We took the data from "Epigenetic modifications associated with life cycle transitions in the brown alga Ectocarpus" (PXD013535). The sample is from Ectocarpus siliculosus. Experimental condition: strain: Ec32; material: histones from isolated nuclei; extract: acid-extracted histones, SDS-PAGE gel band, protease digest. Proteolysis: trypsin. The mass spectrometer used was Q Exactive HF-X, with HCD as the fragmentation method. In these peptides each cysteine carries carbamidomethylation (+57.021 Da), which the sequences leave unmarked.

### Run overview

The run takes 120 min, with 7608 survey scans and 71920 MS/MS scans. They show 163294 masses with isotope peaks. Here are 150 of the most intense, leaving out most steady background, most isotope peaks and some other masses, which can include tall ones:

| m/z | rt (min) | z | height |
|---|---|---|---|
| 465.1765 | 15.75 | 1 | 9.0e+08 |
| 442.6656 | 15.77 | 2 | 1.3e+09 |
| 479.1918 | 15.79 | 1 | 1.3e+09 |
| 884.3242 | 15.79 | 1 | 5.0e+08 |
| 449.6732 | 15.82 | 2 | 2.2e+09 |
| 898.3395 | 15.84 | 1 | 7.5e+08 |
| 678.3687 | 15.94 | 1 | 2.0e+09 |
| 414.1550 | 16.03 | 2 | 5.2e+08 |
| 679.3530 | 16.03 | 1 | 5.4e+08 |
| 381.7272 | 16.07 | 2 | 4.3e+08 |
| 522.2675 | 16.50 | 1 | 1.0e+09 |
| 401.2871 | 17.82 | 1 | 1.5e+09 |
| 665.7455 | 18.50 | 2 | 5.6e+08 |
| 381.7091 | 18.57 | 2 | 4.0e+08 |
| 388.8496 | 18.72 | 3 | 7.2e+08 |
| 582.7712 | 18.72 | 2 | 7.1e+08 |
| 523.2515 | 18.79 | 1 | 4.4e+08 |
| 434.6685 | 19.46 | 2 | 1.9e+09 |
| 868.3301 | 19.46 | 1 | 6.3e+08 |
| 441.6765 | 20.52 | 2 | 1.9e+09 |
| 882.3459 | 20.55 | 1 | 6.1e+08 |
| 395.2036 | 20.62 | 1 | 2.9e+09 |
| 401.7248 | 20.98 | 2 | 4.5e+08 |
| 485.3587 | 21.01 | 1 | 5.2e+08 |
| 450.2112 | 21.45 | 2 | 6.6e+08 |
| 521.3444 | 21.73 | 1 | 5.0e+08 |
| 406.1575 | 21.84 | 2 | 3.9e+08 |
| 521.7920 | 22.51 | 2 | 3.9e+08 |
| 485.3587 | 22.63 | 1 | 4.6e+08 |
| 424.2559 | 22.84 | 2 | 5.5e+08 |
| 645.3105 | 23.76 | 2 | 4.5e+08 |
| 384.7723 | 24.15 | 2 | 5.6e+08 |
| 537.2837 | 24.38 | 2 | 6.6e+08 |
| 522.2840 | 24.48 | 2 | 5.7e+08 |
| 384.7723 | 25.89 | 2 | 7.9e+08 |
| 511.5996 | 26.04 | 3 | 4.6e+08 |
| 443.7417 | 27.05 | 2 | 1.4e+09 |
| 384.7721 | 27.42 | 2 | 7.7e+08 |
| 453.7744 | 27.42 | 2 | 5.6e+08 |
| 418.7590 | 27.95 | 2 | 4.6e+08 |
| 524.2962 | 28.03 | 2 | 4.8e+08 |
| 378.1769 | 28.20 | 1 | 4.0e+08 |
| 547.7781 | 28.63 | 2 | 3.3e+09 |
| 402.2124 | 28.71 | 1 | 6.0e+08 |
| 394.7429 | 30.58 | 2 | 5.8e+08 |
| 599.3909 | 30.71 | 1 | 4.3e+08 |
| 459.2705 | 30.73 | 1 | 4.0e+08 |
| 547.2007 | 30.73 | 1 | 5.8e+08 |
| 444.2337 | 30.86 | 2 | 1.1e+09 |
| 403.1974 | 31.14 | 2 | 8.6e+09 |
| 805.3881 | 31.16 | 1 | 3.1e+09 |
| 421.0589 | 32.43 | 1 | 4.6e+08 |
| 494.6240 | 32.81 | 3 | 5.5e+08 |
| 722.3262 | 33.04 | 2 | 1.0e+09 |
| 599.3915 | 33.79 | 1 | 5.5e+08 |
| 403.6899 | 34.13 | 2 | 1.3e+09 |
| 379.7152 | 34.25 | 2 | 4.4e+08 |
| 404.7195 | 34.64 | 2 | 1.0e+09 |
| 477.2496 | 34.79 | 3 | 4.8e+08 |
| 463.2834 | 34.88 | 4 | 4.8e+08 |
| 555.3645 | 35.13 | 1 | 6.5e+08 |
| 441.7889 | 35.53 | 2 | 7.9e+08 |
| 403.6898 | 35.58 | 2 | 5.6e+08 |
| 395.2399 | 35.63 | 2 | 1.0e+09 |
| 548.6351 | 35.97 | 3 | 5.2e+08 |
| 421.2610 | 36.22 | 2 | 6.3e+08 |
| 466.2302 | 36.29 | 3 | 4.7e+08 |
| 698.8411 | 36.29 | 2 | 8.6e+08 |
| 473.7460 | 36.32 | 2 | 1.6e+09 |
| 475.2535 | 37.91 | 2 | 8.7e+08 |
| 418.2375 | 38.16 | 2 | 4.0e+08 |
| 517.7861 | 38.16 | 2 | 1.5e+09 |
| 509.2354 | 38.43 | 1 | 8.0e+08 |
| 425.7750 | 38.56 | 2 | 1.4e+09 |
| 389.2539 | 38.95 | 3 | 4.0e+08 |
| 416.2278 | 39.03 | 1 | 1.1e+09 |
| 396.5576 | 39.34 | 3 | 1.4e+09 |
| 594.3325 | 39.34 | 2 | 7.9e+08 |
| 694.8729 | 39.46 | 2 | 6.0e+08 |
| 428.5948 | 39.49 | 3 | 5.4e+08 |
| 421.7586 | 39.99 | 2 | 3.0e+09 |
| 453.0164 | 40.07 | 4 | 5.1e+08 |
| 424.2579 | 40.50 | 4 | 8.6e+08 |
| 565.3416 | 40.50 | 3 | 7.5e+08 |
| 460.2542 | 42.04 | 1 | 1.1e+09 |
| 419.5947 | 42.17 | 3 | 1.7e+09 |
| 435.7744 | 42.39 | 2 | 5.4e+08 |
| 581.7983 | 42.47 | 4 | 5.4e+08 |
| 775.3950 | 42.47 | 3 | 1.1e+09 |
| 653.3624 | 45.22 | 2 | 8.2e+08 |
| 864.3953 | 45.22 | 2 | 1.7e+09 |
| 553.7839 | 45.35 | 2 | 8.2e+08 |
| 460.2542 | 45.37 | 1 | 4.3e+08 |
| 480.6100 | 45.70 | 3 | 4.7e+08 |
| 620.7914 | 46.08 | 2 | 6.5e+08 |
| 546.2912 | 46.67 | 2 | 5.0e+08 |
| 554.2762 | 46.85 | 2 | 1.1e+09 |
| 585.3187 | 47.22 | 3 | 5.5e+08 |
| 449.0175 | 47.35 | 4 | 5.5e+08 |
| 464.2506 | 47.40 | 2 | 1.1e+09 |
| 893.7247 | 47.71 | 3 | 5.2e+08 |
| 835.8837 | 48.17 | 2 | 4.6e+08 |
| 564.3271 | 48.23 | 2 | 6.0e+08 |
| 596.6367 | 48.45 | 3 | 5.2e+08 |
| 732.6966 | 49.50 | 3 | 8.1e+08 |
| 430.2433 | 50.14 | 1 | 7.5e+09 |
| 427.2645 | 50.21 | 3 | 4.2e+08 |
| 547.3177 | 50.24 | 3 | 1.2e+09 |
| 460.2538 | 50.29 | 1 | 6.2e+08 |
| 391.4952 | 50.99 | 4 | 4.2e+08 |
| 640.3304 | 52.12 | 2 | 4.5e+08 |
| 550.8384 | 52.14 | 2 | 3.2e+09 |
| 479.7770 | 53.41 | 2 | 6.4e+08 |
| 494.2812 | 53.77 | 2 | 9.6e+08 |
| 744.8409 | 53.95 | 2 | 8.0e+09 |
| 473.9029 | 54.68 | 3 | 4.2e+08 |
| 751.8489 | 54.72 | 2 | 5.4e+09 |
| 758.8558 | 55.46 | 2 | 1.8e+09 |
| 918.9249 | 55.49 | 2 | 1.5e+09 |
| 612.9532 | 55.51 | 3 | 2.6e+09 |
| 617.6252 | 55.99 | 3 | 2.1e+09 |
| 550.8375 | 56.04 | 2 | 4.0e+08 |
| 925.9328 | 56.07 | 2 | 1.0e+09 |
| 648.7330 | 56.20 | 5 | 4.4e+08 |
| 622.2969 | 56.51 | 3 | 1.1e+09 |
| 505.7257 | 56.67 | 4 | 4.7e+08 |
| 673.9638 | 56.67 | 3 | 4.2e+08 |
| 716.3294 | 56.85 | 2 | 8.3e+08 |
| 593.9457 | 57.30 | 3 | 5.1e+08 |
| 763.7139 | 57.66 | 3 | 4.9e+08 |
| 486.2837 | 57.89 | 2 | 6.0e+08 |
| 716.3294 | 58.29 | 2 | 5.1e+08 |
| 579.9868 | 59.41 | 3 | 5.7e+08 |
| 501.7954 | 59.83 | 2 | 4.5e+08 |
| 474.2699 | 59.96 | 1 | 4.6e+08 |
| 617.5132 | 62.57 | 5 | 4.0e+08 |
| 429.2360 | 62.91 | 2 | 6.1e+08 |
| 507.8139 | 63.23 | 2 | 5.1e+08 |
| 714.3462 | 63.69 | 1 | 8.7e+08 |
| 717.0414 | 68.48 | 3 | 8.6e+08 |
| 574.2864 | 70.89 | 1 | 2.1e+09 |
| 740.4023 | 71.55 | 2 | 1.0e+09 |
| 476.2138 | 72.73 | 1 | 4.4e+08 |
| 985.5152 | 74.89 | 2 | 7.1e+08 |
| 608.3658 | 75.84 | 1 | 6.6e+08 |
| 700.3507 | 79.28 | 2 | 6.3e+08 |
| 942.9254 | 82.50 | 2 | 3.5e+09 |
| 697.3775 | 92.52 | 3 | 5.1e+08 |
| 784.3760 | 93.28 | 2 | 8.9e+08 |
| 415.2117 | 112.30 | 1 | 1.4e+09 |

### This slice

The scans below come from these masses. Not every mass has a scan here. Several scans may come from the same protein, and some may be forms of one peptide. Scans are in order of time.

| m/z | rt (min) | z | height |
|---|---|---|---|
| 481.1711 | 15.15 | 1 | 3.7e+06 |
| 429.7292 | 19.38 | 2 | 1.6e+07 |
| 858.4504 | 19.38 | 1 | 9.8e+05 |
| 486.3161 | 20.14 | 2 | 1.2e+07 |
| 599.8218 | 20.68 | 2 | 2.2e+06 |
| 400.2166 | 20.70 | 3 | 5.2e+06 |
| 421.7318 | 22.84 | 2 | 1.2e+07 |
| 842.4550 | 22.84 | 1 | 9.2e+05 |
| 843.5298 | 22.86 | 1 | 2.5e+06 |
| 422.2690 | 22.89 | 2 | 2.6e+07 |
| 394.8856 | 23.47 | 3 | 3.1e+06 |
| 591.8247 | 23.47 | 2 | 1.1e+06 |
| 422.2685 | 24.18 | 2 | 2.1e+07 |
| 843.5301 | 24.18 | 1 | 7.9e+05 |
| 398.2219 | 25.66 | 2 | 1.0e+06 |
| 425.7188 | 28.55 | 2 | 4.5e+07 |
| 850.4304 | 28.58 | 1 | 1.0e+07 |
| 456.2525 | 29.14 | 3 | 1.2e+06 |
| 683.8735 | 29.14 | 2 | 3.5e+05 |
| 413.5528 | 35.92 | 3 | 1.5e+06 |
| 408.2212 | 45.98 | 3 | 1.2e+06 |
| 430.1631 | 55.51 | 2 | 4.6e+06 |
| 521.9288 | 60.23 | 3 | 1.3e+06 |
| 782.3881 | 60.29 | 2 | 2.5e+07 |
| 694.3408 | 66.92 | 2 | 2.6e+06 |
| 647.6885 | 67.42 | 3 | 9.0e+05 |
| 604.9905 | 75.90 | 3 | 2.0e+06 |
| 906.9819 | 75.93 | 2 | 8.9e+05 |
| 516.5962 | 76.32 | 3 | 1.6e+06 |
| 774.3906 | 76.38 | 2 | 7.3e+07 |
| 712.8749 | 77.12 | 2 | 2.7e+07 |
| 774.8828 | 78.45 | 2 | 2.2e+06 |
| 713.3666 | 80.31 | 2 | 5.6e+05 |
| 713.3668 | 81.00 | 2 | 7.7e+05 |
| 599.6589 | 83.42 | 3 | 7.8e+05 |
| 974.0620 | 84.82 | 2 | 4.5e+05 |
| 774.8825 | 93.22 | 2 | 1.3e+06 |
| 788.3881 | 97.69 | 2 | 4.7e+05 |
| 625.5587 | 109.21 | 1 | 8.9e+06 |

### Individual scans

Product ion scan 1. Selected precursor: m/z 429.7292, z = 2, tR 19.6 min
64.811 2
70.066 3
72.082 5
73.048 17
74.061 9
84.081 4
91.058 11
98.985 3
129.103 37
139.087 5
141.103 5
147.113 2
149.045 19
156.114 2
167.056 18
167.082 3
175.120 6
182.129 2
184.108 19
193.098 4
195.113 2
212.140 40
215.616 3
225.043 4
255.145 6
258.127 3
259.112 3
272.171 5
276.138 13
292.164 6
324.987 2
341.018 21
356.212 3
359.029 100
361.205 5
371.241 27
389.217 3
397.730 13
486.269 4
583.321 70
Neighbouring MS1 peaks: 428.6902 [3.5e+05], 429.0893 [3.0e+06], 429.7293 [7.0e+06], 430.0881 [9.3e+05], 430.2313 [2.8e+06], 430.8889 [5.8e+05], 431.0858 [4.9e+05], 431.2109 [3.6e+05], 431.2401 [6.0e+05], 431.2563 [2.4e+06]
Ions assigned: y1 (175.120), y2 (272.171), y3 (371.241), y4 (486.269), y5 (583.321), y5^2+ (292.164), y6^2+ (356.212), b2 (276.138), y2-NH3 (255.145), b2-CH4SO (212.140), b2-H2O (258.127), b2-NH3 (259.112), prec-CH4SO^2+ (397.730), imm(P) (70.066), imm(V) (72.082), imm(K-NH3) (84.081)
Sequence: M[Oxidation]KPDVPR
Match confidence: confident, 99%

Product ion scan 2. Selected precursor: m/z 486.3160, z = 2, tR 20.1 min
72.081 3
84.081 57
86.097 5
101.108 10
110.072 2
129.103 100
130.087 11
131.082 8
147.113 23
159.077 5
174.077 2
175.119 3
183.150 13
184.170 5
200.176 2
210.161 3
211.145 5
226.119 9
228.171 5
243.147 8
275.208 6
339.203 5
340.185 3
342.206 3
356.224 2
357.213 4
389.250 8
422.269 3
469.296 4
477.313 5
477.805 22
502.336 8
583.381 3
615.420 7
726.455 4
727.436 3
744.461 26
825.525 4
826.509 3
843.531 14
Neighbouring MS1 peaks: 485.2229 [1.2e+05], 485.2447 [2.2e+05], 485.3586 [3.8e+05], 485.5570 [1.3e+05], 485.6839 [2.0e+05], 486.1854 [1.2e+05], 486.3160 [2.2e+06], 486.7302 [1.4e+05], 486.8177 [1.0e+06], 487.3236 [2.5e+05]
Ions assigned: y1 (147.113), y2 (275.208), y3 (389.250), y4 (502.336), y5 (615.420), y6 (744.461), y7 (843.531), y7^2+ (422.269), b2 (228.171), b3 (357.213), b5 (583.381), b7 (825.525), y1-H2O (129.103), y1-NH3 (130.087), y6-H2O (726.455), y6-NH3 (727.436), y7-NH3 (826.509), b2-H2O (210.161), b2-NH3 (211.145), b3-H2O (339.203), b3-NH3 (340.185), a1 (101.108), a2 (200.176), prec-H2O^2+ (477.313), prec-NH3^2+ (477.805), internal NK (243.147), internal VEI (342.206), imm(V) (72.081), imm(K-NH3) (84.081), imm(L/I) (86.097)
Sequence: KVEILNKK
Match confidence: confident, 99%

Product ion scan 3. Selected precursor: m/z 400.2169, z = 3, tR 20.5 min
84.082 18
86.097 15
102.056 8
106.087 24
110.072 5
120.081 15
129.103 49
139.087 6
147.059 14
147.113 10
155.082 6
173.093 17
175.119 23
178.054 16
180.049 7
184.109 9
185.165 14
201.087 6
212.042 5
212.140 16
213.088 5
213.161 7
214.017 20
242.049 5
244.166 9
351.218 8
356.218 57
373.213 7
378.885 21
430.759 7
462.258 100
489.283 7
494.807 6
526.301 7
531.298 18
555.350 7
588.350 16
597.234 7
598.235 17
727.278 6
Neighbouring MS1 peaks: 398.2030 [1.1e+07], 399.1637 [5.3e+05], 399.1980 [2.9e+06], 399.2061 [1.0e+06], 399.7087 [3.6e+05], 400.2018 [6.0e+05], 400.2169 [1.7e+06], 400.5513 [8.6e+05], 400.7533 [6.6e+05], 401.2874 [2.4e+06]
Against scan 1, the neutral mass is about 340.19 Da heavier. The peaks in common include that scan's y1. Shifted by that mass, divided by the ion's charge: that scan's y5^2+ to 462.258 (y8^2+ here), y6^2+ to 526.301 (y9^2+ here).
Ions assigned: y1 (175.119), y6^2+ (356.218), y8^2+ (462.258), y9^2+ (526.301), b2-CH4SO (212.140), prec-CH4SO^3+ (378.885), imm(K-NH3) (84.082)
Sequence: M[Oxidation]KPDVPRSPR
Match confidence: fairly confident, 90%

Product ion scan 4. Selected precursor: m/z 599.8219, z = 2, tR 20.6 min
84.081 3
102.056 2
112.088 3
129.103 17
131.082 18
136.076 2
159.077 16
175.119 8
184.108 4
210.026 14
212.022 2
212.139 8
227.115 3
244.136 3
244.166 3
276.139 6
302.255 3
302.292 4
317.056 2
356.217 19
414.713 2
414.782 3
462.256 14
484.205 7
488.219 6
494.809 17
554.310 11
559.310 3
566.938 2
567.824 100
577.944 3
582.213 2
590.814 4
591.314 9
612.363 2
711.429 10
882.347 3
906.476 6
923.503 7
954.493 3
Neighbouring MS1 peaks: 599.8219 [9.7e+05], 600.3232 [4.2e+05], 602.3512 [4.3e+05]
Same neutral mass as scan 3, at another charge and at about the same time. Shared peaks include that scan's y1, y6^2+ and y8^2+.
Ions assigned: y1 (175.119), y5 (612.363), y6 (711.429), y6^2+ (356.217), y8 (923.503), y8^2+ (462.256), b2 (276.139), b4 (488.219), y8-NH3 (906.476), b2-CH4SO (212.139), prec-CH4SO^2+ (567.824), prec-H2O^2+ (590.814), prec-NH3^2+ (591.314), imm(K-NH3) (84.081), imm(R-NH3) (112.088)
Sequence: M[Oxidation]KPDVPRSPR
Match confidence: fairly confident, 90%

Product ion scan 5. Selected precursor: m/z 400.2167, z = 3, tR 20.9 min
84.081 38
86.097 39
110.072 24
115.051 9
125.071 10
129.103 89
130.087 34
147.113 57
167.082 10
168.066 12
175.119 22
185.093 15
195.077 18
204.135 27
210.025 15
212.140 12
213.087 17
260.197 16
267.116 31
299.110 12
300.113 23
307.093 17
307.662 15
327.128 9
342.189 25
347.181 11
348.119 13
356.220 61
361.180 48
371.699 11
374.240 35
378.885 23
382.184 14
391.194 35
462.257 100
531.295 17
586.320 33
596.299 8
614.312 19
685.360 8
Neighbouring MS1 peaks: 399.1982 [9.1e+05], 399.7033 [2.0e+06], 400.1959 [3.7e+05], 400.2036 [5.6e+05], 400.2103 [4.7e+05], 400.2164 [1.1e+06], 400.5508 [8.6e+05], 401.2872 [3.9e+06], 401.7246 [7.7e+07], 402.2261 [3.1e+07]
Same precursor as scan 3 and at about the same time. Shared peaks include that scan's y1, y6^2+ and y8^2+.
Ions assigned: y1 (175.119), y6^2+ (356.220), y8^2+ (462.257), b2-CH4SO (212.140), prec-CH4SO^3+ (378.885), imm(K-NH3) (84.081)
Sequence: M[Oxidation]KPDVPRSPR
Match confidence: fairly confident, 90%

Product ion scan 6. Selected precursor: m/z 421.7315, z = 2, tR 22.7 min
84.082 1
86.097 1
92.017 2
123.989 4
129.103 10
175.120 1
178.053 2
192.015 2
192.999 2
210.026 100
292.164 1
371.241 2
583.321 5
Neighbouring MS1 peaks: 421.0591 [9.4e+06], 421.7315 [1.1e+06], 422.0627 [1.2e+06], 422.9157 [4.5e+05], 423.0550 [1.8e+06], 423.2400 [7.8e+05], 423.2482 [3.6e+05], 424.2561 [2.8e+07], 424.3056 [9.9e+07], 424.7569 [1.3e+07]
Against scan 1, the neutral mass is about 16.00 Da lighter. Recurring here: that scan's y1, y3, y5 and y5^2+.
Ions assigned: y1 (175.120), y3 (371.241), y5 (583.321), y5^2+ (292.164), imm(K-NH3) (84.082)
Sequence: MKPDVPR
Match confidence: fairly confident, 90%

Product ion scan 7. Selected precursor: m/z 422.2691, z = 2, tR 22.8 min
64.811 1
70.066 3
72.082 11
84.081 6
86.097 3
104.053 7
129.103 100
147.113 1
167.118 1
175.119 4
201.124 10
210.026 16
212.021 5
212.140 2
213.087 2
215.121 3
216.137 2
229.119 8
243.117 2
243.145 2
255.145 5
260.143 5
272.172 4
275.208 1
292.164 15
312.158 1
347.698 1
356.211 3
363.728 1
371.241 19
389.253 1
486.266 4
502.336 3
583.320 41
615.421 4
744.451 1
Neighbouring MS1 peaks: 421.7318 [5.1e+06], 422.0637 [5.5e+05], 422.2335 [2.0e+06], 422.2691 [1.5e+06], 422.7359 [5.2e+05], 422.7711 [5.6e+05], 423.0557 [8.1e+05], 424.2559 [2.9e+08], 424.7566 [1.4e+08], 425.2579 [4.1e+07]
Compared with scan 2, this peptide measures about 128.09 Da lighter. Recurring here: that scan's y1, y2, y3, y4 and y5. Moved by the same mass: that scan's b3 to 229.119 (b2 here).
Ions assigned: y1 (147.113), y2 (275.208), y3 (389.253), y4 (502.336), y5 (615.421), b2 (229.119), y1-H2O (129.103), y3-H2O (371.241), y6-H2O^2+ (363.728), a2 (201.124), imm(V) (72.082), imm(K-NH3) (84.081), imm(L/I) (86.097)
Sequence: VEILNKK
Match confidence: confident, 99%

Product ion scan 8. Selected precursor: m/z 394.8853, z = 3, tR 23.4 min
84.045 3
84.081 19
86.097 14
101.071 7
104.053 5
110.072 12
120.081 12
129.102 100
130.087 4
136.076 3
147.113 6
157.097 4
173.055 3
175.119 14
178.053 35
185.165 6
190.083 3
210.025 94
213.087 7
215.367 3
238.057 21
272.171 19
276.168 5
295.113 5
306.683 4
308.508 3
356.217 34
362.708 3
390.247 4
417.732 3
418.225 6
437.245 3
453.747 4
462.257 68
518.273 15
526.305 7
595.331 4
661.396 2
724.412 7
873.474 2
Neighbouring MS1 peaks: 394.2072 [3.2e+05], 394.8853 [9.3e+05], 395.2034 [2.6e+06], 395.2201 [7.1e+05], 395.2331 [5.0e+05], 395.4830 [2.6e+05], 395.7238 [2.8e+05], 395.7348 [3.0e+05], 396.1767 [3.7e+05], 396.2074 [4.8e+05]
Compared with scan 5, this peptide measures about 15.99 Da lighter. The peaks in common include scan 5's y1, y6^2+ and y8^2+.
Ions assigned: y1 (175.119), y2 (272.171), y5^2+ (306.683), y6^2+ (356.217), y8^2+ (462.257), y8^3+ (308.508), y9^2+ (526.305), y5-NH3 (595.331), y8-NH3^2+ (453.747), imm(K-NH3) (84.081), imm(M) (104.053)
Sequence: MKPDVPRSPR
Match confidence: confident, 99%

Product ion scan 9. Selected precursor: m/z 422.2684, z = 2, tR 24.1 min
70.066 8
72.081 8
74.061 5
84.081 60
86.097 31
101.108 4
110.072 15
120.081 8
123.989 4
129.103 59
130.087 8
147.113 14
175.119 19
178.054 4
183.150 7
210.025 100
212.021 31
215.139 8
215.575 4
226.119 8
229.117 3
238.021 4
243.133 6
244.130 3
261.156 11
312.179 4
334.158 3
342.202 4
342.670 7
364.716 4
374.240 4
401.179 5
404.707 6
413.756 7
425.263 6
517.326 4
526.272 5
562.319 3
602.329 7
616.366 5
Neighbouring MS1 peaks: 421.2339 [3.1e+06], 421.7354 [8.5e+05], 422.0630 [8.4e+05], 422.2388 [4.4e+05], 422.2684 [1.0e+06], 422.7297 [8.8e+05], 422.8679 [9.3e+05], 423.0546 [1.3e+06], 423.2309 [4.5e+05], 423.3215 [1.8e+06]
Against scan 2, this peptide measures about 128.10 Da lighter. The peaks in common include that scan's y1. Moved by the same mass: scan 2's y3 to 261.156 (y2 here), y4 to 374.240 (y3 here), y6 to 616.366 (y5 here).
Ions assigned: y1 (147.113), y2 (261.156), y3 (374.240), y5 (616.366), y1-H2O (129.103), y1-NH3 (130.087), y2-NH3 (244.130), a1 (101.108), prec-NH3^2+ (413.756), imm(V) (72.081), imm(K-NH3) (84.081), imm(L/I) (86.097)
Sequence: KVEILNK
Match confidence: confident, 99%

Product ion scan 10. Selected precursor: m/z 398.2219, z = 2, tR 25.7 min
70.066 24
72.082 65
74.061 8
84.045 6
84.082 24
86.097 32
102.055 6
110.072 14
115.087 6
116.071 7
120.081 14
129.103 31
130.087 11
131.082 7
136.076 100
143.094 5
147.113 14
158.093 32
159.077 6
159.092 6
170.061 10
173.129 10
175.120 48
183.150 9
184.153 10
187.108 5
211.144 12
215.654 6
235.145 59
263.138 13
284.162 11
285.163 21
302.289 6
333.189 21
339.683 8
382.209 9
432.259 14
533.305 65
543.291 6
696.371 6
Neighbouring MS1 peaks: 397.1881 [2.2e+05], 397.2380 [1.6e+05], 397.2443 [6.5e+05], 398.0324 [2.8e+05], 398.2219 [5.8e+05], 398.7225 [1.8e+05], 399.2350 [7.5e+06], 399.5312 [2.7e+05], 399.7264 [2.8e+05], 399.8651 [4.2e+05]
Ions assigned: y1 (175.120), y3 (333.189), y4 (432.259), y5 (533.305), y6 (696.371), b2 (263.138), y1-NH3 (158.093), y6-H2O^2+ (339.683), a2 (235.145), internal GT-CO (131.082), internal GT (159.077), imm(V) (72.082), imm(T) (74.061), imm(Y) (136.076)
Sequence: VYTVGTR
Match confidence: confident, 99%

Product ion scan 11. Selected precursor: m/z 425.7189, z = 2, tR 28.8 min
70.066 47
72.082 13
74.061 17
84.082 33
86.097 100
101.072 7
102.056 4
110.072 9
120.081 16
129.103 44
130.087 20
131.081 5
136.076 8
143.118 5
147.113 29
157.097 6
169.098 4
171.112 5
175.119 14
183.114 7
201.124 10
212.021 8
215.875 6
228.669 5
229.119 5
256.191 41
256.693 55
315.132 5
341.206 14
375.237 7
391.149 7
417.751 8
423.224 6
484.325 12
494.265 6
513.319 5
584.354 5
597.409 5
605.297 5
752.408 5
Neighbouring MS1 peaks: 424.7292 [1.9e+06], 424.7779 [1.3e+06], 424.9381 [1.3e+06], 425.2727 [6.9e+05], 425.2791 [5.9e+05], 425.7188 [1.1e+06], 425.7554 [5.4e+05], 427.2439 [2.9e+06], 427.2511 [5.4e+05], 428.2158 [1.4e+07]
Ions assigned: y1 (147.113), y3 (423.224), y4 (494.265), b2 (229.119), y1-H2O (129.103), y1-NH3 (130.087), y5-NH3 (605.297), a2 (201.124), internal DQA (315.132), imm(K-NH3) (84.082), imm(L/I) (86.097), imm(Q) (101.072), imm(E) (102.056), imm(F) (120.081)
Sequence: LDQAFEK
Match confidence: fairly confident, 95%

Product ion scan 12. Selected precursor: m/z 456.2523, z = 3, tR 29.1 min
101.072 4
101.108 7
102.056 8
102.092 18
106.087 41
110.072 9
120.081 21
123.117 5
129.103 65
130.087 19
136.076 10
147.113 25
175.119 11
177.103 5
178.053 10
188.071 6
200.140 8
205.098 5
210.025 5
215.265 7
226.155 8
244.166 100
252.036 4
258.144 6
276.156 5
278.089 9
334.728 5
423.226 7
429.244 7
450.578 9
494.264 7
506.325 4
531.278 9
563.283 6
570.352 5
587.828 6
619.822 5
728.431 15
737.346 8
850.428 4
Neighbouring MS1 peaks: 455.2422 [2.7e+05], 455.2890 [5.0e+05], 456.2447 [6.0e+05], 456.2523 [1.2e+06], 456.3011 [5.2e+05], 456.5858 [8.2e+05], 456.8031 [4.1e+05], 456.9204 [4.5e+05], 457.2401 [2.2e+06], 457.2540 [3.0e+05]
Relative to scan 11, the neutral mass is about 516.31 Da heavier. The peaks in common include scan 11's y1, y3 and y4.
Ions assigned: y1 (147.113), y2 (276.156), y3 (423.226), y4 (494.264), y6 (737.346), y7 (850.428), y9^2+ (563.283), y10^2+ (619.822), y1-H2O (129.103), y1-NH3 (130.087), y2-H2O (258.144), y10-CH4SO^2+ (587.828), a1 (101.108), prec-NH3^3+ (450.578), imm(Q) (101.072), imm(E) (102.056), imm(F) (120.081)
Sequence: KLM[Oxidation]KLDQAFEK
Match confidence: confident, 99%

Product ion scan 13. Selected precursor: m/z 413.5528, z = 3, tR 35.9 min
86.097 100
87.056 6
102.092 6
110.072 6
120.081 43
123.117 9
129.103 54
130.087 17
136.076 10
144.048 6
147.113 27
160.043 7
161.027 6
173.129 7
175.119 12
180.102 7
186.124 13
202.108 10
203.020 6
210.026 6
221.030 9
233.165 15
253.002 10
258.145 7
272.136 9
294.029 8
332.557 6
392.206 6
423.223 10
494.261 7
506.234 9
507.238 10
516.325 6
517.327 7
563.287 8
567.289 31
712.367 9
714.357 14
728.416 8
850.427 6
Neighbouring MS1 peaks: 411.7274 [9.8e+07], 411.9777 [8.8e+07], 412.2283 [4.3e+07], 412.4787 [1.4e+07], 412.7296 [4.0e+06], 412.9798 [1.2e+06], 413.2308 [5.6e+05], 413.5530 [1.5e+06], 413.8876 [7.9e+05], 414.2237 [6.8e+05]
Against scan 12, this peptide measures about 128.10 Da lighter. The peaks in common include that scan's y1, y3, y4, y7 and y9^2+.
Ions assigned: y1 (147.113), y3 (423.223), y4 (494.261), y7 (850.427), y9^2+ (563.287), y1-H2O (129.103), y1-NH3 (130.087), y2-H2O (258.145), imm(L/I) (86.097), imm(F) (120.081)
Sequence: LM[Oxidation]KLDQAFEK
Match confidence: confident, 99%

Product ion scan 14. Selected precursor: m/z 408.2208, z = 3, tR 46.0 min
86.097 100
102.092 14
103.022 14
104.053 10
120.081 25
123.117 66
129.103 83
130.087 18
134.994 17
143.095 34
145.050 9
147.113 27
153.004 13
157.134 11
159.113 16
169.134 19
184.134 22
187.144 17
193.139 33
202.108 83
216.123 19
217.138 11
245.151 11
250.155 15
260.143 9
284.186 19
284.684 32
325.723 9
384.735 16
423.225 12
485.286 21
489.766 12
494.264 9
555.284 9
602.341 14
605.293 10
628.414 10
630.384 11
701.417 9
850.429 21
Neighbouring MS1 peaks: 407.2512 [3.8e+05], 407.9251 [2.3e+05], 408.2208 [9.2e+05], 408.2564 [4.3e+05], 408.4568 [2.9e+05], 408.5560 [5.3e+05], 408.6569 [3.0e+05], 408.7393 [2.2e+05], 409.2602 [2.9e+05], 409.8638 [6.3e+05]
Relative to scan 13, this peptide measures about 16.00 Da lighter. Shared peaks include that scan's y1, y3, y4 and y7. Moved by the same mass, divided by the ion's charge: scan 13's y9^2+ to 555.284.
Ions assigned: y1 (147.113), y3 (423.225), y4 (494.264), y7 (850.429), y8^2+ (489.766), y9^2+ (555.284), y1-H2O (129.103), y1-NH3 (130.087), y5-NH3 (605.293), a2 (217.138), imm(L/I) (86.097), imm(M) (104.053), imm(F) (120.081)
Sequence: LMKLDQAFEK
Match confidence: confident, 99%

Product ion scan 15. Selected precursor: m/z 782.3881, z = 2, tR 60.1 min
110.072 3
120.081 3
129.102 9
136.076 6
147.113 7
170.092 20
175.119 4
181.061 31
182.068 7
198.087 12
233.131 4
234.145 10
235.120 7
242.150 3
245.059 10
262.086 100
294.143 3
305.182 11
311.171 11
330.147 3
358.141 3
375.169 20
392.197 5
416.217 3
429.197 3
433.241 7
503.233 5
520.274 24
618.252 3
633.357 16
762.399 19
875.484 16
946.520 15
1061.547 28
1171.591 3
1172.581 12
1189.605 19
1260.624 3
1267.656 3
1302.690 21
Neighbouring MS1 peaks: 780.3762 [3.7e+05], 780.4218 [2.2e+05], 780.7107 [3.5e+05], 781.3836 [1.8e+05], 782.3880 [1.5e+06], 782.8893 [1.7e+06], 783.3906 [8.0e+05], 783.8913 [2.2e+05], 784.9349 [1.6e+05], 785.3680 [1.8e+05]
Ions assigned: y1 (147.113), y2 (234.145), y3 (305.182), y4 (433.241), y5 (520.274), y6 (633.357), y7 (762.399), y8 (875.484), y9 (946.520), y10 (1061.547), y11 (1189.605), y12 (1302.690), b2 (262.086), b3 (375.169), b4 (503.233), b5 (618.252), y1-H2O (129.102), y4-NH3 (416.217), y11-H2O (1171.591), y11-NH3 (1172.581), b2-CH4SO (198.087), b2-NH3 (245.059), b3-CH4SO (311.171), b3-NH3 (358.141), internal LQ (242.150), internal DALE (429.197)
Sequence: NM[Oxidation]LQDALELSQASK
Match confidence: confident, 99%

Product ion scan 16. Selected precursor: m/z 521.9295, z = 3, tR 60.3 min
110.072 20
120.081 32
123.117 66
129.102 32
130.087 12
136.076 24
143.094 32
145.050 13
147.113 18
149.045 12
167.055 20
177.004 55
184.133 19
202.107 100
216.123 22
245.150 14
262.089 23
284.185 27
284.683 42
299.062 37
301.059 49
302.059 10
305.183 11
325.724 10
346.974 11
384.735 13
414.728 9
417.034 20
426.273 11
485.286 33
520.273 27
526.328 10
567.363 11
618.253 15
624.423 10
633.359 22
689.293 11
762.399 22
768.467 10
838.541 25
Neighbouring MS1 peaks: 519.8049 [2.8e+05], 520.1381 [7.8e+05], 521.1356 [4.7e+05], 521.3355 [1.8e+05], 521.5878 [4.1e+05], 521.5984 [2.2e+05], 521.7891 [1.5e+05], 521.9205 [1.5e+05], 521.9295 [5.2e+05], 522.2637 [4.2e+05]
The same neutral mass as scan 15, at another charge and at about the same time. The peaks in common include scan 15's b2, b5, y1, y3, y5, y6 and y7.
Ions assigned: y1 (147.113), y3 (305.183), y5 (520.273), y6 (633.359), y7 (762.399), b2 (262.089), b5 (618.253), b6 (689.293), y1-H2O (129.102), y1-NH3 (130.087)
Sequence: NM[Oxidation]LQDALELSQASK
Match confidence: confident, 99%

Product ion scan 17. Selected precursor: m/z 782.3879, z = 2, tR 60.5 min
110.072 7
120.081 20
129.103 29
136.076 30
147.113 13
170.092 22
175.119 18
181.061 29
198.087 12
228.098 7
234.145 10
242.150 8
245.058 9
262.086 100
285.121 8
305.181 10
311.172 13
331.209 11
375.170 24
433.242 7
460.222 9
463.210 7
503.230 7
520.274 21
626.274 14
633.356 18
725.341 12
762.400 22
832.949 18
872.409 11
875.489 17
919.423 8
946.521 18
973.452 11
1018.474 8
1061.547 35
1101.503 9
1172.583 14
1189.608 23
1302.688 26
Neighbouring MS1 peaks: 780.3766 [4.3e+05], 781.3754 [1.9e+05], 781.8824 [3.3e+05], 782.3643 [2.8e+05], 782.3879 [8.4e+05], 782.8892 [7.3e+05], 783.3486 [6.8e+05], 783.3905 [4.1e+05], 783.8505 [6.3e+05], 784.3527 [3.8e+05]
Same precursor as scan 15 and at about the same time. Recurring here: scan 15's y5, y6, y7, y8, y9, y10, y11 and y12.
Ions assigned: y1 (147.113), y2 (234.145), y3 (305.181), y4 (433.242), y5 (520.274), y6 (633.356), y7 (762.400), y8 (875.489), y9 (946.521), y10 (1061.547), y11 (1189.608), y12 (1302.688), b2 (262.086), b3 (375.170), b4 (503.230), y1-H2O (129.103), y11-NH3 (1172.583), b2-CH4SO (198.087), b2-NH3 (245.058), b3-CH4SO (311.172), internal LQ (242.150)
Sequence: NM[Oxidation]LQDALELSQASK
Match confidence: confident, 99%

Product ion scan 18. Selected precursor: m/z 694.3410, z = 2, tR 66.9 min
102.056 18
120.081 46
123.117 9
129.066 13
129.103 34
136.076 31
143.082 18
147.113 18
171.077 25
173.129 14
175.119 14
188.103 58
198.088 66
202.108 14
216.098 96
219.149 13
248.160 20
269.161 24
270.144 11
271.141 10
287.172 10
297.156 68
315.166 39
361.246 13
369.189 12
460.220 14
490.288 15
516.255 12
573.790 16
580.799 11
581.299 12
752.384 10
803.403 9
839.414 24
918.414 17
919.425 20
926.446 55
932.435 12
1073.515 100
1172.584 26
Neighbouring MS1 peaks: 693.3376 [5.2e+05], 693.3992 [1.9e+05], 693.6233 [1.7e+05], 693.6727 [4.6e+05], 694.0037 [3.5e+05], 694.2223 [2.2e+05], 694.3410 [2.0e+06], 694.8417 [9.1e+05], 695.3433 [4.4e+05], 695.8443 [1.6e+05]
Ions assigned: y1 (147.113), y2 (248.160), y3 (361.246), y4 (490.288), y6 (752.384), y7 (839.414), y8 (926.446), y9 (1073.515), y10 (1172.584), b2 (216.098), b3 (315.166), y1-H2O (129.103), b2-H2O (198.088), b3-H2O (297.156), a2 (188.103), a3 (287.172), imm(E) (102.056), imm(F) (120.081)
Sequence: NTVFSSFDEITK
Match confidence: confident, 99%

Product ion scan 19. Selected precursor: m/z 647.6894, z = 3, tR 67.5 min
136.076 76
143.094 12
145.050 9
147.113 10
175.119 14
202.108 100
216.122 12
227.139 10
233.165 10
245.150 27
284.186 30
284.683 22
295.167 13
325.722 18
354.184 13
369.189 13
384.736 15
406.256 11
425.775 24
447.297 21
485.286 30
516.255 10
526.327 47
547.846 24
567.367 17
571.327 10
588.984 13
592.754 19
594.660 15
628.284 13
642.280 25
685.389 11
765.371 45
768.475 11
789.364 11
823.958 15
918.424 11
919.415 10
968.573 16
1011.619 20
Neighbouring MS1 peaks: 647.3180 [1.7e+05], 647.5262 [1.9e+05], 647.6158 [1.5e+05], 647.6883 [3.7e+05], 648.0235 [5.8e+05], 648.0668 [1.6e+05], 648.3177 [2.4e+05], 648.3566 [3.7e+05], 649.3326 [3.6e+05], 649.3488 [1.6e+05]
Ions assigned: y2 (295.167), b14^2+ (823.958), imm(Y) (136.076)
Sequence: KLM[Oxidation]KLDQAFEKLNAYL
Match confidence: tentative, 60%

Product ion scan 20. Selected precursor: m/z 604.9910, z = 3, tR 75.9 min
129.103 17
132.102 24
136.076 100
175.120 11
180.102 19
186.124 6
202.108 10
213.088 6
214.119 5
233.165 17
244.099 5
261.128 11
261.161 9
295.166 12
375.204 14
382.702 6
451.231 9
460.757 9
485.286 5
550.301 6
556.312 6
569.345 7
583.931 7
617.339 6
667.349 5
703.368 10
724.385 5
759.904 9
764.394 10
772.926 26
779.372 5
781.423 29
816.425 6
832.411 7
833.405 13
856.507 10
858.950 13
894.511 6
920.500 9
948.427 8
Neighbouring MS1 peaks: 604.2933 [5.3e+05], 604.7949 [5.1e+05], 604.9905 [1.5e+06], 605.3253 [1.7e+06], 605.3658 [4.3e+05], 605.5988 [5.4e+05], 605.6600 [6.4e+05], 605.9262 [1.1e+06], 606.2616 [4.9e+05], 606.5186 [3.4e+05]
Ions assigned: y1 (132.102), y2 (295.166), b2 (261.128), b5 (617.339), b7 (816.425), b12^2+ (724.385), b13^2+ (759.904), b4-NH3 (485.286), imm(Y) (136.076)
Sequence: LM[Oxidation]KLDQAFEKLNAYL
Match confidence: fairly confident, 90%

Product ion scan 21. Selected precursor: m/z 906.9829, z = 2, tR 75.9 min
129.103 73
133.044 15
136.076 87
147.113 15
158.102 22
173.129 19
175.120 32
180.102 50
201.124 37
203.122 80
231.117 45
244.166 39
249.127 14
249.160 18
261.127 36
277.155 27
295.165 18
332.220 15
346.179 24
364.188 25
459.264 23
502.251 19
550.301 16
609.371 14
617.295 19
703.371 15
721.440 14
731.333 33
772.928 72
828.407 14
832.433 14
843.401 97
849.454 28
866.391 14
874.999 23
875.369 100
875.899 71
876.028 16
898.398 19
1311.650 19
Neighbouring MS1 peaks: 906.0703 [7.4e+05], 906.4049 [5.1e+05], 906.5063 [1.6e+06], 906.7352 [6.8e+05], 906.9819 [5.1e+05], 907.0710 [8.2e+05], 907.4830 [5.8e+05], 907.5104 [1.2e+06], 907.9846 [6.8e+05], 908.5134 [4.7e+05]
Ions assigned: y2 (295.165), y11 (1311.650), b2 (261.127), y2-H2O (277.155), b14-H2O^2+ (832.433), imm(Y) (136.076)
Sequence: LM[Oxidation]KLDQAFEKLNAYL
Match confidence: tentative, 60%

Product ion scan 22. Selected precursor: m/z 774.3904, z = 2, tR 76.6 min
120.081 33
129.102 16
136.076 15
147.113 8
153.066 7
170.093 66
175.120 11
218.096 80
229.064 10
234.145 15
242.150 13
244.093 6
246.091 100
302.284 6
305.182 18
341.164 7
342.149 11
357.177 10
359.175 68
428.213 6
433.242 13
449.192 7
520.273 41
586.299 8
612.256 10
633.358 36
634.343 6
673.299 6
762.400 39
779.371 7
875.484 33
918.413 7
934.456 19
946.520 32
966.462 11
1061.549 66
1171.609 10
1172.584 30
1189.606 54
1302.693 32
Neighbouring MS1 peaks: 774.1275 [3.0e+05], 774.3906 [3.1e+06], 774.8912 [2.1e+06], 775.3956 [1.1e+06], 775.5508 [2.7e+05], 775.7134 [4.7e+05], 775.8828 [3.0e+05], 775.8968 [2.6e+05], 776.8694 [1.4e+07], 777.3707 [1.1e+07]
Relative to scan 17, the neutral mass is about 15.99 Da lighter. Recurring here: that scan's y5, y6, y7, y8, y9, y10, y11 and y12. Shifted by that mass: that scan's b2 to 246.091, b3 to 359.175.
Ions assigned: y1 (147.113), y2 (234.145), y3 (305.182), y4 (433.242), y5 (520.273), y6 (633.358), y7 (762.400), y8 (875.484), y9 (946.520), y10 (1061.549), y11 (1189.606), y12 (1302.693), b2 (246.091), b3 (359.175), b6 (673.299), y1-H2O (129.102), y11-NH3 (1172.584), y11-H2O^2+ (586.299), b2-NH3 (229.064), b3-H2O (341.164), b3-NH3 (342.149), a2 (218.096), internal LQ (242.150), internal QD (244.093), internal LQD (357.177), internal LQDA (428.213)
Sequence: NMLQDALELSQASK
Match confidence: confident, 99%

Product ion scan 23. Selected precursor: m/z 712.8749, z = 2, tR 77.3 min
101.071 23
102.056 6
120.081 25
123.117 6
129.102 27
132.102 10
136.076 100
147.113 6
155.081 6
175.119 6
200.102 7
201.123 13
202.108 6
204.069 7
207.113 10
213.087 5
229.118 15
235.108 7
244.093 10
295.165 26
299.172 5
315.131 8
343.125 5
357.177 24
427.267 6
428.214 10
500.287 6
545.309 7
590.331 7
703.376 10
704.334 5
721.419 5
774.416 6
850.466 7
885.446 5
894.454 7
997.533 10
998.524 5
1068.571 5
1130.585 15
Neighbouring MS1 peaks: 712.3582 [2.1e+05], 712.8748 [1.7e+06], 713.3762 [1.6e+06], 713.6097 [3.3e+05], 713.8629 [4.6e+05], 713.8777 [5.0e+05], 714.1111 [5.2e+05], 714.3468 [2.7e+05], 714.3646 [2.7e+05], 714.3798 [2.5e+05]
Against scan 11, this peptide measures about 574.31 Da heavier. Recurring here: that scan's b2. Shifted by that mass: scan 11's y1 to 721.419 (y6 here), y3 to 997.533 (y8 here), y4 to 1068.571 (y9 here).
Ions assigned: y1 (132.102), y2 (295.165), y6 (721.419), y7 (850.466), y8 (997.533), y9 (1068.571), b2 (229.118), b3 (357.177), b4 (428.214), b10 (1130.585), a2 (201.123), internal QA (200.102), internal AY-CO (207.113), internal AY (235.108), internal DQ (244.093), internal LNA (299.172), internal DQA (315.131), internal KLNA (427.267), imm(Q) (101.071), imm(E) (102.056), imm(F) (120.081), imm(Y) (136.076)
Sequence: LDQAFEKLNAYL
Match confidence: confident, 99%

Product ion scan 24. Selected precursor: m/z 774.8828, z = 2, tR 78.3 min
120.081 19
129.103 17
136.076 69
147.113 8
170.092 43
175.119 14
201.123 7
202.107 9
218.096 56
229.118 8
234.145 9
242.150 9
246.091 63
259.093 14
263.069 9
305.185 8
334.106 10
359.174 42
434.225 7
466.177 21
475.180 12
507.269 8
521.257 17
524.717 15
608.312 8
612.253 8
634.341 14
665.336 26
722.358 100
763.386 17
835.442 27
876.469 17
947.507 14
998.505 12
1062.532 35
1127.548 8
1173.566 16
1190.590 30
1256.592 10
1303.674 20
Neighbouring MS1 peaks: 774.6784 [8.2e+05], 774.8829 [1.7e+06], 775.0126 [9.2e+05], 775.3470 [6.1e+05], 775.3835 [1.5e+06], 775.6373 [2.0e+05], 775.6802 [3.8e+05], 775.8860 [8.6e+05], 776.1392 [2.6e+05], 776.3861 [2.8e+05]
Compared with scan 22, the neutral mass is about 0.98 Da heavier. Shared peaks include that scan's b2, b3, y1, y2 and y3. Shifted by that mass: scan 22's y4 to 434.225, y5 to 521.257, y6 to 634.341, y7 to 763.386, y8 to 876.469.
Ions assigned: y1 (147.113), y2 (234.145), y3 (305.185), y4 (434.225), y5 (521.257), y6 (634.341), y7 (763.386), y8 (876.469), y9 (947.507), y10 (1062.532), y11 (1190.590), y12 (1303.674), b2 (246.091), b3 (359.174), y1-H2O (129.103), y11-NH3 (1173.566), a2 (218.096), internal LS (201.123), internal LQ (242.150)
Sequence: NMLQDALELSQ[Deamidated]ASK
Match confidence: confident, 99%

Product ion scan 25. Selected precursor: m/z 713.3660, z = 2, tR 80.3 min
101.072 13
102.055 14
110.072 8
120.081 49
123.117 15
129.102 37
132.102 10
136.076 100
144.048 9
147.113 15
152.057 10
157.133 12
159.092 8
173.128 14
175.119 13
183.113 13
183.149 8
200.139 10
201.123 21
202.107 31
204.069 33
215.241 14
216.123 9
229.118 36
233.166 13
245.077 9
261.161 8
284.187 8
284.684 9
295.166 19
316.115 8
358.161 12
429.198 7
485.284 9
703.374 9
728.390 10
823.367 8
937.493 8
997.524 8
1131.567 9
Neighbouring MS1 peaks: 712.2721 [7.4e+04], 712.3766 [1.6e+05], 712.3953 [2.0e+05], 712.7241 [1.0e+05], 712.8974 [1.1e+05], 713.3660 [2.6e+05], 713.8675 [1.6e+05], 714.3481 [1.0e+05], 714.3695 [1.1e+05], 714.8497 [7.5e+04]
Compared with scan 23, this peptide measures about 0.98 Da heavier. Recurring here: scan 23's b2, y1 and y2. Shifted by that mass: that scan's b3 to 358.161, b4 to 429.198, b10 to 1131.567.
Ions assigned: y1 (132.102), y2 (295.166), b2 (229.118), b3 (358.161), b4 (429.198), b10 (1131.567), a2 (201.123), internal DQ[Deamidated] (245.077), internal DQ[Deamidated]A (316.115), imm(E) (102.055), imm(F) (120.081), imm(Y) (136.076)
Sequence: LDQ[Deamidated]AFEKLNAYL
Match confidence: leaning, 65%

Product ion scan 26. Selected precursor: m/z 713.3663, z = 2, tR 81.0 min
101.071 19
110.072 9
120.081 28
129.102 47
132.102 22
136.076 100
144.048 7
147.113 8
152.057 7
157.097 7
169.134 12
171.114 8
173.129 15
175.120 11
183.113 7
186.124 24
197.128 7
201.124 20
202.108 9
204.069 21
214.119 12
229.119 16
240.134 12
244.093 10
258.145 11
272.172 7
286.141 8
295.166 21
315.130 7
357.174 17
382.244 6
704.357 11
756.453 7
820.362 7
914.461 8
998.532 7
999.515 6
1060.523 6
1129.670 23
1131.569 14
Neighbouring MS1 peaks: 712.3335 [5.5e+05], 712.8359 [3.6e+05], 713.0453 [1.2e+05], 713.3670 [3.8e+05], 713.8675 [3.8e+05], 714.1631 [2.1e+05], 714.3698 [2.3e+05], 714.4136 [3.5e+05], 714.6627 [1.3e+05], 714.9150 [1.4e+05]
Relative to scan 23, the neutral mass is about 0.98 Da heavier. The peaks in common include that scan's b2, b3, y1 and y2. Shifted by that mass: scan 23's b10 to 1131.569.
Ions assigned: y1 (132.102), y2 (295.166), b2 (229.119), b3 (357.174), b9 (1060.523), b10 (1131.569), a2 (201.124), prec-H2O^2+ (704.357), internal EK-H2O (240.134), internal DQ (244.093), internal EK (258.145), internal DQA (315.130), imm(Q) (101.071), imm(F) (120.081), imm(Y) (136.076)
Sequence: LDQAFEKLN[Deamidated]AYL
Match confidence: fairly confident, 95%

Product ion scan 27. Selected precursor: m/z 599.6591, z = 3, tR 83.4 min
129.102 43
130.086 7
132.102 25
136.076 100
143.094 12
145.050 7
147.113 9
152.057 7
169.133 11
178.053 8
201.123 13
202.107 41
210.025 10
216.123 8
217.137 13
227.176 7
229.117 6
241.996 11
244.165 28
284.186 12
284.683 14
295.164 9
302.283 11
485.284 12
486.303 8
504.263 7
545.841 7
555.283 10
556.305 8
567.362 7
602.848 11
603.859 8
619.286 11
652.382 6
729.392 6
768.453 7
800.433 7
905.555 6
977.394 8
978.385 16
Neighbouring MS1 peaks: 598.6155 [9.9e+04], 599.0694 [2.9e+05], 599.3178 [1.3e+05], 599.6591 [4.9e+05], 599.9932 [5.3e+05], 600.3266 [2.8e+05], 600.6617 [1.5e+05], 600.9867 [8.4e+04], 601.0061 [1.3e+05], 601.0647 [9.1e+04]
Against scan 20, this peptide measures about 16.00 Da lighter. The peaks in common include that scan's y1 and y2. Shifted by that mass: that scan's b7 to 800.433.
Ions assigned: y1 (132.102), y2 (295.164), b4 (486.303), b6 (729.392), b7 (800.433), a2 (217.137), imm(Y) (136.076)
Sequence: LMKLDQAFEKLNAYL
Match confidence: fairly confident, 90%

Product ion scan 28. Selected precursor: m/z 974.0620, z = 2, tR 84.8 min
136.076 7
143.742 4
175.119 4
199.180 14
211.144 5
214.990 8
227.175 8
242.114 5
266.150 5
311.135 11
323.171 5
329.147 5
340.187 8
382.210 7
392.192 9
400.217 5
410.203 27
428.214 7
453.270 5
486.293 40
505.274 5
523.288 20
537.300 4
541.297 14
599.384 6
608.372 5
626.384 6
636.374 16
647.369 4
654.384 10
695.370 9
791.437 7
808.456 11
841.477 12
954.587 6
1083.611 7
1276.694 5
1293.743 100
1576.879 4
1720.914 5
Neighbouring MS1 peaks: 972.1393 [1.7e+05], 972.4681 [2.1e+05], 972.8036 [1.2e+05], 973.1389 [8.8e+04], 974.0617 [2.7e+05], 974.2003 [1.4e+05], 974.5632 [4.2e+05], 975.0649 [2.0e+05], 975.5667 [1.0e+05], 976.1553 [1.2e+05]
Ions assigned: y4 (486.293), y5 (599.384), y8 (841.477), y10 (1083.611), y12 (1293.743), y12^2+ (647.369), y15 (1576.879), y17 (1720.914), b2 (227.175), b7 (654.384), y12-NH3 (1276.694), y16-H2O^2+ (808.456), b6-H2O (537.300), b7-H2O (636.374), a2 (199.180), a7 (626.384), internal PI (211.144), internal SGP (242.114), internal SGPS (329.147), internal PIE (340.187), internal PIEI (453.270)
Sequence: IISGPSVPIEIGNALPLEK
Match confidence: fairly confident, 90%

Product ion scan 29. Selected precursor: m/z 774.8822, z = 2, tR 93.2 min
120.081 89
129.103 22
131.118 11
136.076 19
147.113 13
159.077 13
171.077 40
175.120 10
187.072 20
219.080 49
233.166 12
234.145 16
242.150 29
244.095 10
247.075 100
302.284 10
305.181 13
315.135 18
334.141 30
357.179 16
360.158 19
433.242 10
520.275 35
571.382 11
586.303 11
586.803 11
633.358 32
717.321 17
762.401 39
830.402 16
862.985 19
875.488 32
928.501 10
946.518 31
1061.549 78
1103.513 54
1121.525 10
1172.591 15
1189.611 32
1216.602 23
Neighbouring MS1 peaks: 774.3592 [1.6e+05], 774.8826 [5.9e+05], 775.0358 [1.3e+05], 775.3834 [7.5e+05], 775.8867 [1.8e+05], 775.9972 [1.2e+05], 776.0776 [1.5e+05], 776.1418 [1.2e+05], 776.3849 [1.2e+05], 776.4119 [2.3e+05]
The same precursor as scan 24, but 15 min later. A modification may sit on another residue here, which would move the fragments between the two sites. The peaks in common include scan 24's y1, y2 and y3.
Ions assigned: y1 (147.113), y2 (234.145), y3 (305.181), y4 (433.242), y5 (520.275), y6 (633.358), y7 (762.401), y8 (875.488), y9 (946.518), y10 (1061.549), y11 (1189.611), b2 (247.075), b3 (360.158), y1-H2O (129.103), y11-NH3 (1172.591), y11-H2O^2+ (586.303), a2 (219.080), internal AS (159.077), internal DA (187.072), internal LQ (242.150), internal QD (244.095), internal LQD (357.179), y11-H2O^2+ isotope (586.803)
Sequence: N[Deamidated]MLQDALELSQASK
Match confidence: confident, 99%

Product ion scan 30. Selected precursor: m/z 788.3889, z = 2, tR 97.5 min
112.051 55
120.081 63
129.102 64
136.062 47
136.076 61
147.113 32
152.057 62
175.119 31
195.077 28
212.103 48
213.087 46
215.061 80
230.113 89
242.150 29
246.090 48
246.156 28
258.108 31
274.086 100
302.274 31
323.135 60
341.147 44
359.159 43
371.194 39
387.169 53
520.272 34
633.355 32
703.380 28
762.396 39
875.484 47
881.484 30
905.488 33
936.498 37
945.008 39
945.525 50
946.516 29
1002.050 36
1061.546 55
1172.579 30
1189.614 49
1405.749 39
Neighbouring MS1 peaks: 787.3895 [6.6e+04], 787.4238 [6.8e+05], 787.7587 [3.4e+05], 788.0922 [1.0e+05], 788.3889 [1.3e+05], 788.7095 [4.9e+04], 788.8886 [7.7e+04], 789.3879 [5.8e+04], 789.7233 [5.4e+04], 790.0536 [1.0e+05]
Against scan 22, this peptide measures about 28.00 Da heavier. Recurring here: that scan's y1, y5, y6, y7, y8, y9, y10 and y11. Shifted by that mass: scan 22's b2 to 274.086, b3 to 387.169.
Ions assigned: y1 (147.113), y5 (520.272), y6 (633.355), y7 (762.396), y8 (875.484), y9 (946.516), y10 (1061.546), y11 (1189.614), b2 (274.086), b3 (387.169), y1-H2O (129.102), y11-NH3 (1172.579), a2 (246.090)
Sequence: [Formyl]-NMLQDALELSQASK
Match confidence: fairly confident, 85%

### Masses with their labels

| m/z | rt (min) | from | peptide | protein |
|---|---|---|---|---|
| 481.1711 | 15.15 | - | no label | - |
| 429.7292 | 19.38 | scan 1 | M[Oxidation]KPDVPR | Uncharacterized protein (D8LGT3) |
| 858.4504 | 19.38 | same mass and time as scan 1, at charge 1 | M[Oxidation]KPDVPR | Uncharacterized protein (D8LGT3) |
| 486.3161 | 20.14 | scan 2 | KVEILNKK | Uncharacterized protein (D8LGT3) |
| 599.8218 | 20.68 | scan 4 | M[Oxidation]KPDVPRSPR | Uncharacterized protein (D8LGT3) |
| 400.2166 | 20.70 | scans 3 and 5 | M[Oxidation]KPDVPRSPR | Uncharacterized protein (D8LGT3) |
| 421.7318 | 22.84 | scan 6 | MKPDVPR | Uncharacterized protein (D8LGT3) |
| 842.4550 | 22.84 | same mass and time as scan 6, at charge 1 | MKPDVPR | Uncharacterized protein (D8LGT3) |
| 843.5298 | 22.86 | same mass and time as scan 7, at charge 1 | VEILNKK | Uncharacterized protein (D8LGT3) |
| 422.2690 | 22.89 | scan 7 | VEILNKK | Uncharacterized protein (D8LGT3) |
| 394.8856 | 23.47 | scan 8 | MKPDVPRSPR | Uncharacterized protein (D8LGT3) |
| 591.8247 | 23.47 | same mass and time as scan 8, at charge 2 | MKPDVPRSPR | Uncharacterized protein (D8LGT3) |
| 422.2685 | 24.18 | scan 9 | KVEILNK | Uncharacterized protein (D8LGT3) |
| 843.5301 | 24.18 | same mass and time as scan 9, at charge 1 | KVEILNK | Uncharacterized protein (D8LGT3) |
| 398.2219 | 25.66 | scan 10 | VYTVGTR | rpl2 |
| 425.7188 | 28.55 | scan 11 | LDQAFEK | Uncharacterized protein (D8LGT3) |
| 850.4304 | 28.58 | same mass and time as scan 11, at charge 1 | LDQAFEK | Uncharacterized protein (D8LGT3) |
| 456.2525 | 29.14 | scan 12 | KLM[Oxidation]KLDQAFEK | Uncharacterized protein (D8LGT3) |
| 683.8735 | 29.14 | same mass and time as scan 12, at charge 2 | KLM[Oxidation]KLDQAFEK | Uncharacterized protein (D8LGT3) |
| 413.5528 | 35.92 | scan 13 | LM[Oxidation]KLDQAFEK | Uncharacterized protein (D8LGT3) |
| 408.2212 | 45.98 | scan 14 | LMKLDQAFEK | Uncharacterized protein (D8LGT3) |
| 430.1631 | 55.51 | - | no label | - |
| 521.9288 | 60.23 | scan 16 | NM[Oxidation]LQDALELSQASK | Uncharacterized protein (D8LGT3) |
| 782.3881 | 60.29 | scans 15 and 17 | NM[Oxidation]LQDALELSQASK | Uncharacterized protein (D8LGT3) |
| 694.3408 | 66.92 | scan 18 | NTVFSSFDEITK | rpl2 |
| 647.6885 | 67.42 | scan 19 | KLM[Oxidation]KLDQAFEKLNAYL (uncertain) | Uncharacterized protein (D8LGT3), if the peptide is right |
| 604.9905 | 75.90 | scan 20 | LM[Oxidation]KLDQAFEKLNAYL | Uncharacterized protein (D8LGT3) |
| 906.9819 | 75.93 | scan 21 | LM[Oxidation]KLDQAFEKLNAYL (uncertain) | Uncharacterized protein (D8LGT3), if the peptide is right |
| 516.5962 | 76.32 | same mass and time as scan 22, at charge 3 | NMLQDALELSQASK | Uncharacterized protein (D8LGT3) |
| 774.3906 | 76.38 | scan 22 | NMLQDALELSQASK | Uncharacterized protein (D8LGT3) |
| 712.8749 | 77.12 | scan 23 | LDQAFEKLNAYL | Uncharacterized protein (D8LGT3) |
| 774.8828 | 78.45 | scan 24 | NMLQDALELSQ[Deamidated]ASK | Uncharacterized protein (D8LGT3) |
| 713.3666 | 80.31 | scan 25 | LDQ[Deamidated]AFEKLNAYL (uncertain) | Uncharacterized protein (D8LGT3), if the peptide is right |
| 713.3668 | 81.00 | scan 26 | LDQAFEKLN[Deamidated]AYL | Uncharacterized protein (D8LGT3) |
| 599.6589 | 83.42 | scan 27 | LMKLDQAFEKLNAYL | Uncharacterized protein (D8LGT3) |
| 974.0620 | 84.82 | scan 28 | IISGPSVPIEIGNALPLEK | rpl2 |
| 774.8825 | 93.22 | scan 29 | N[Deamidated]MLQDALELSQASK | Uncharacterized protein (D8LGT3) |
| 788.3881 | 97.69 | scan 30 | [Formyl]-NMLQDALELSQASK | Uncharacterized protein (D8LGT3) |
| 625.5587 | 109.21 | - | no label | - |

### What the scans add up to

- Scans 1, 2, 3, 4, 5, 6, 7, 8, 9, 11, 12, 13, 14, 15, 16, 17, 20, 22, 23, 24, 26, 27, 29 and 30: 11 peptides of Uncharacterized protein (Esi_0176_0063, D8LGT3). These scans cover residues 175-221 of its 221 residues. Scans 19, 21 and 25 may belong here too.
- Scans 10, 18 and 28: 3 peptides of Large ribosomal subunit protein uL2c (rpl2, D1J749). These scans cover residues 8-26 and 116-134 of its 275 residues.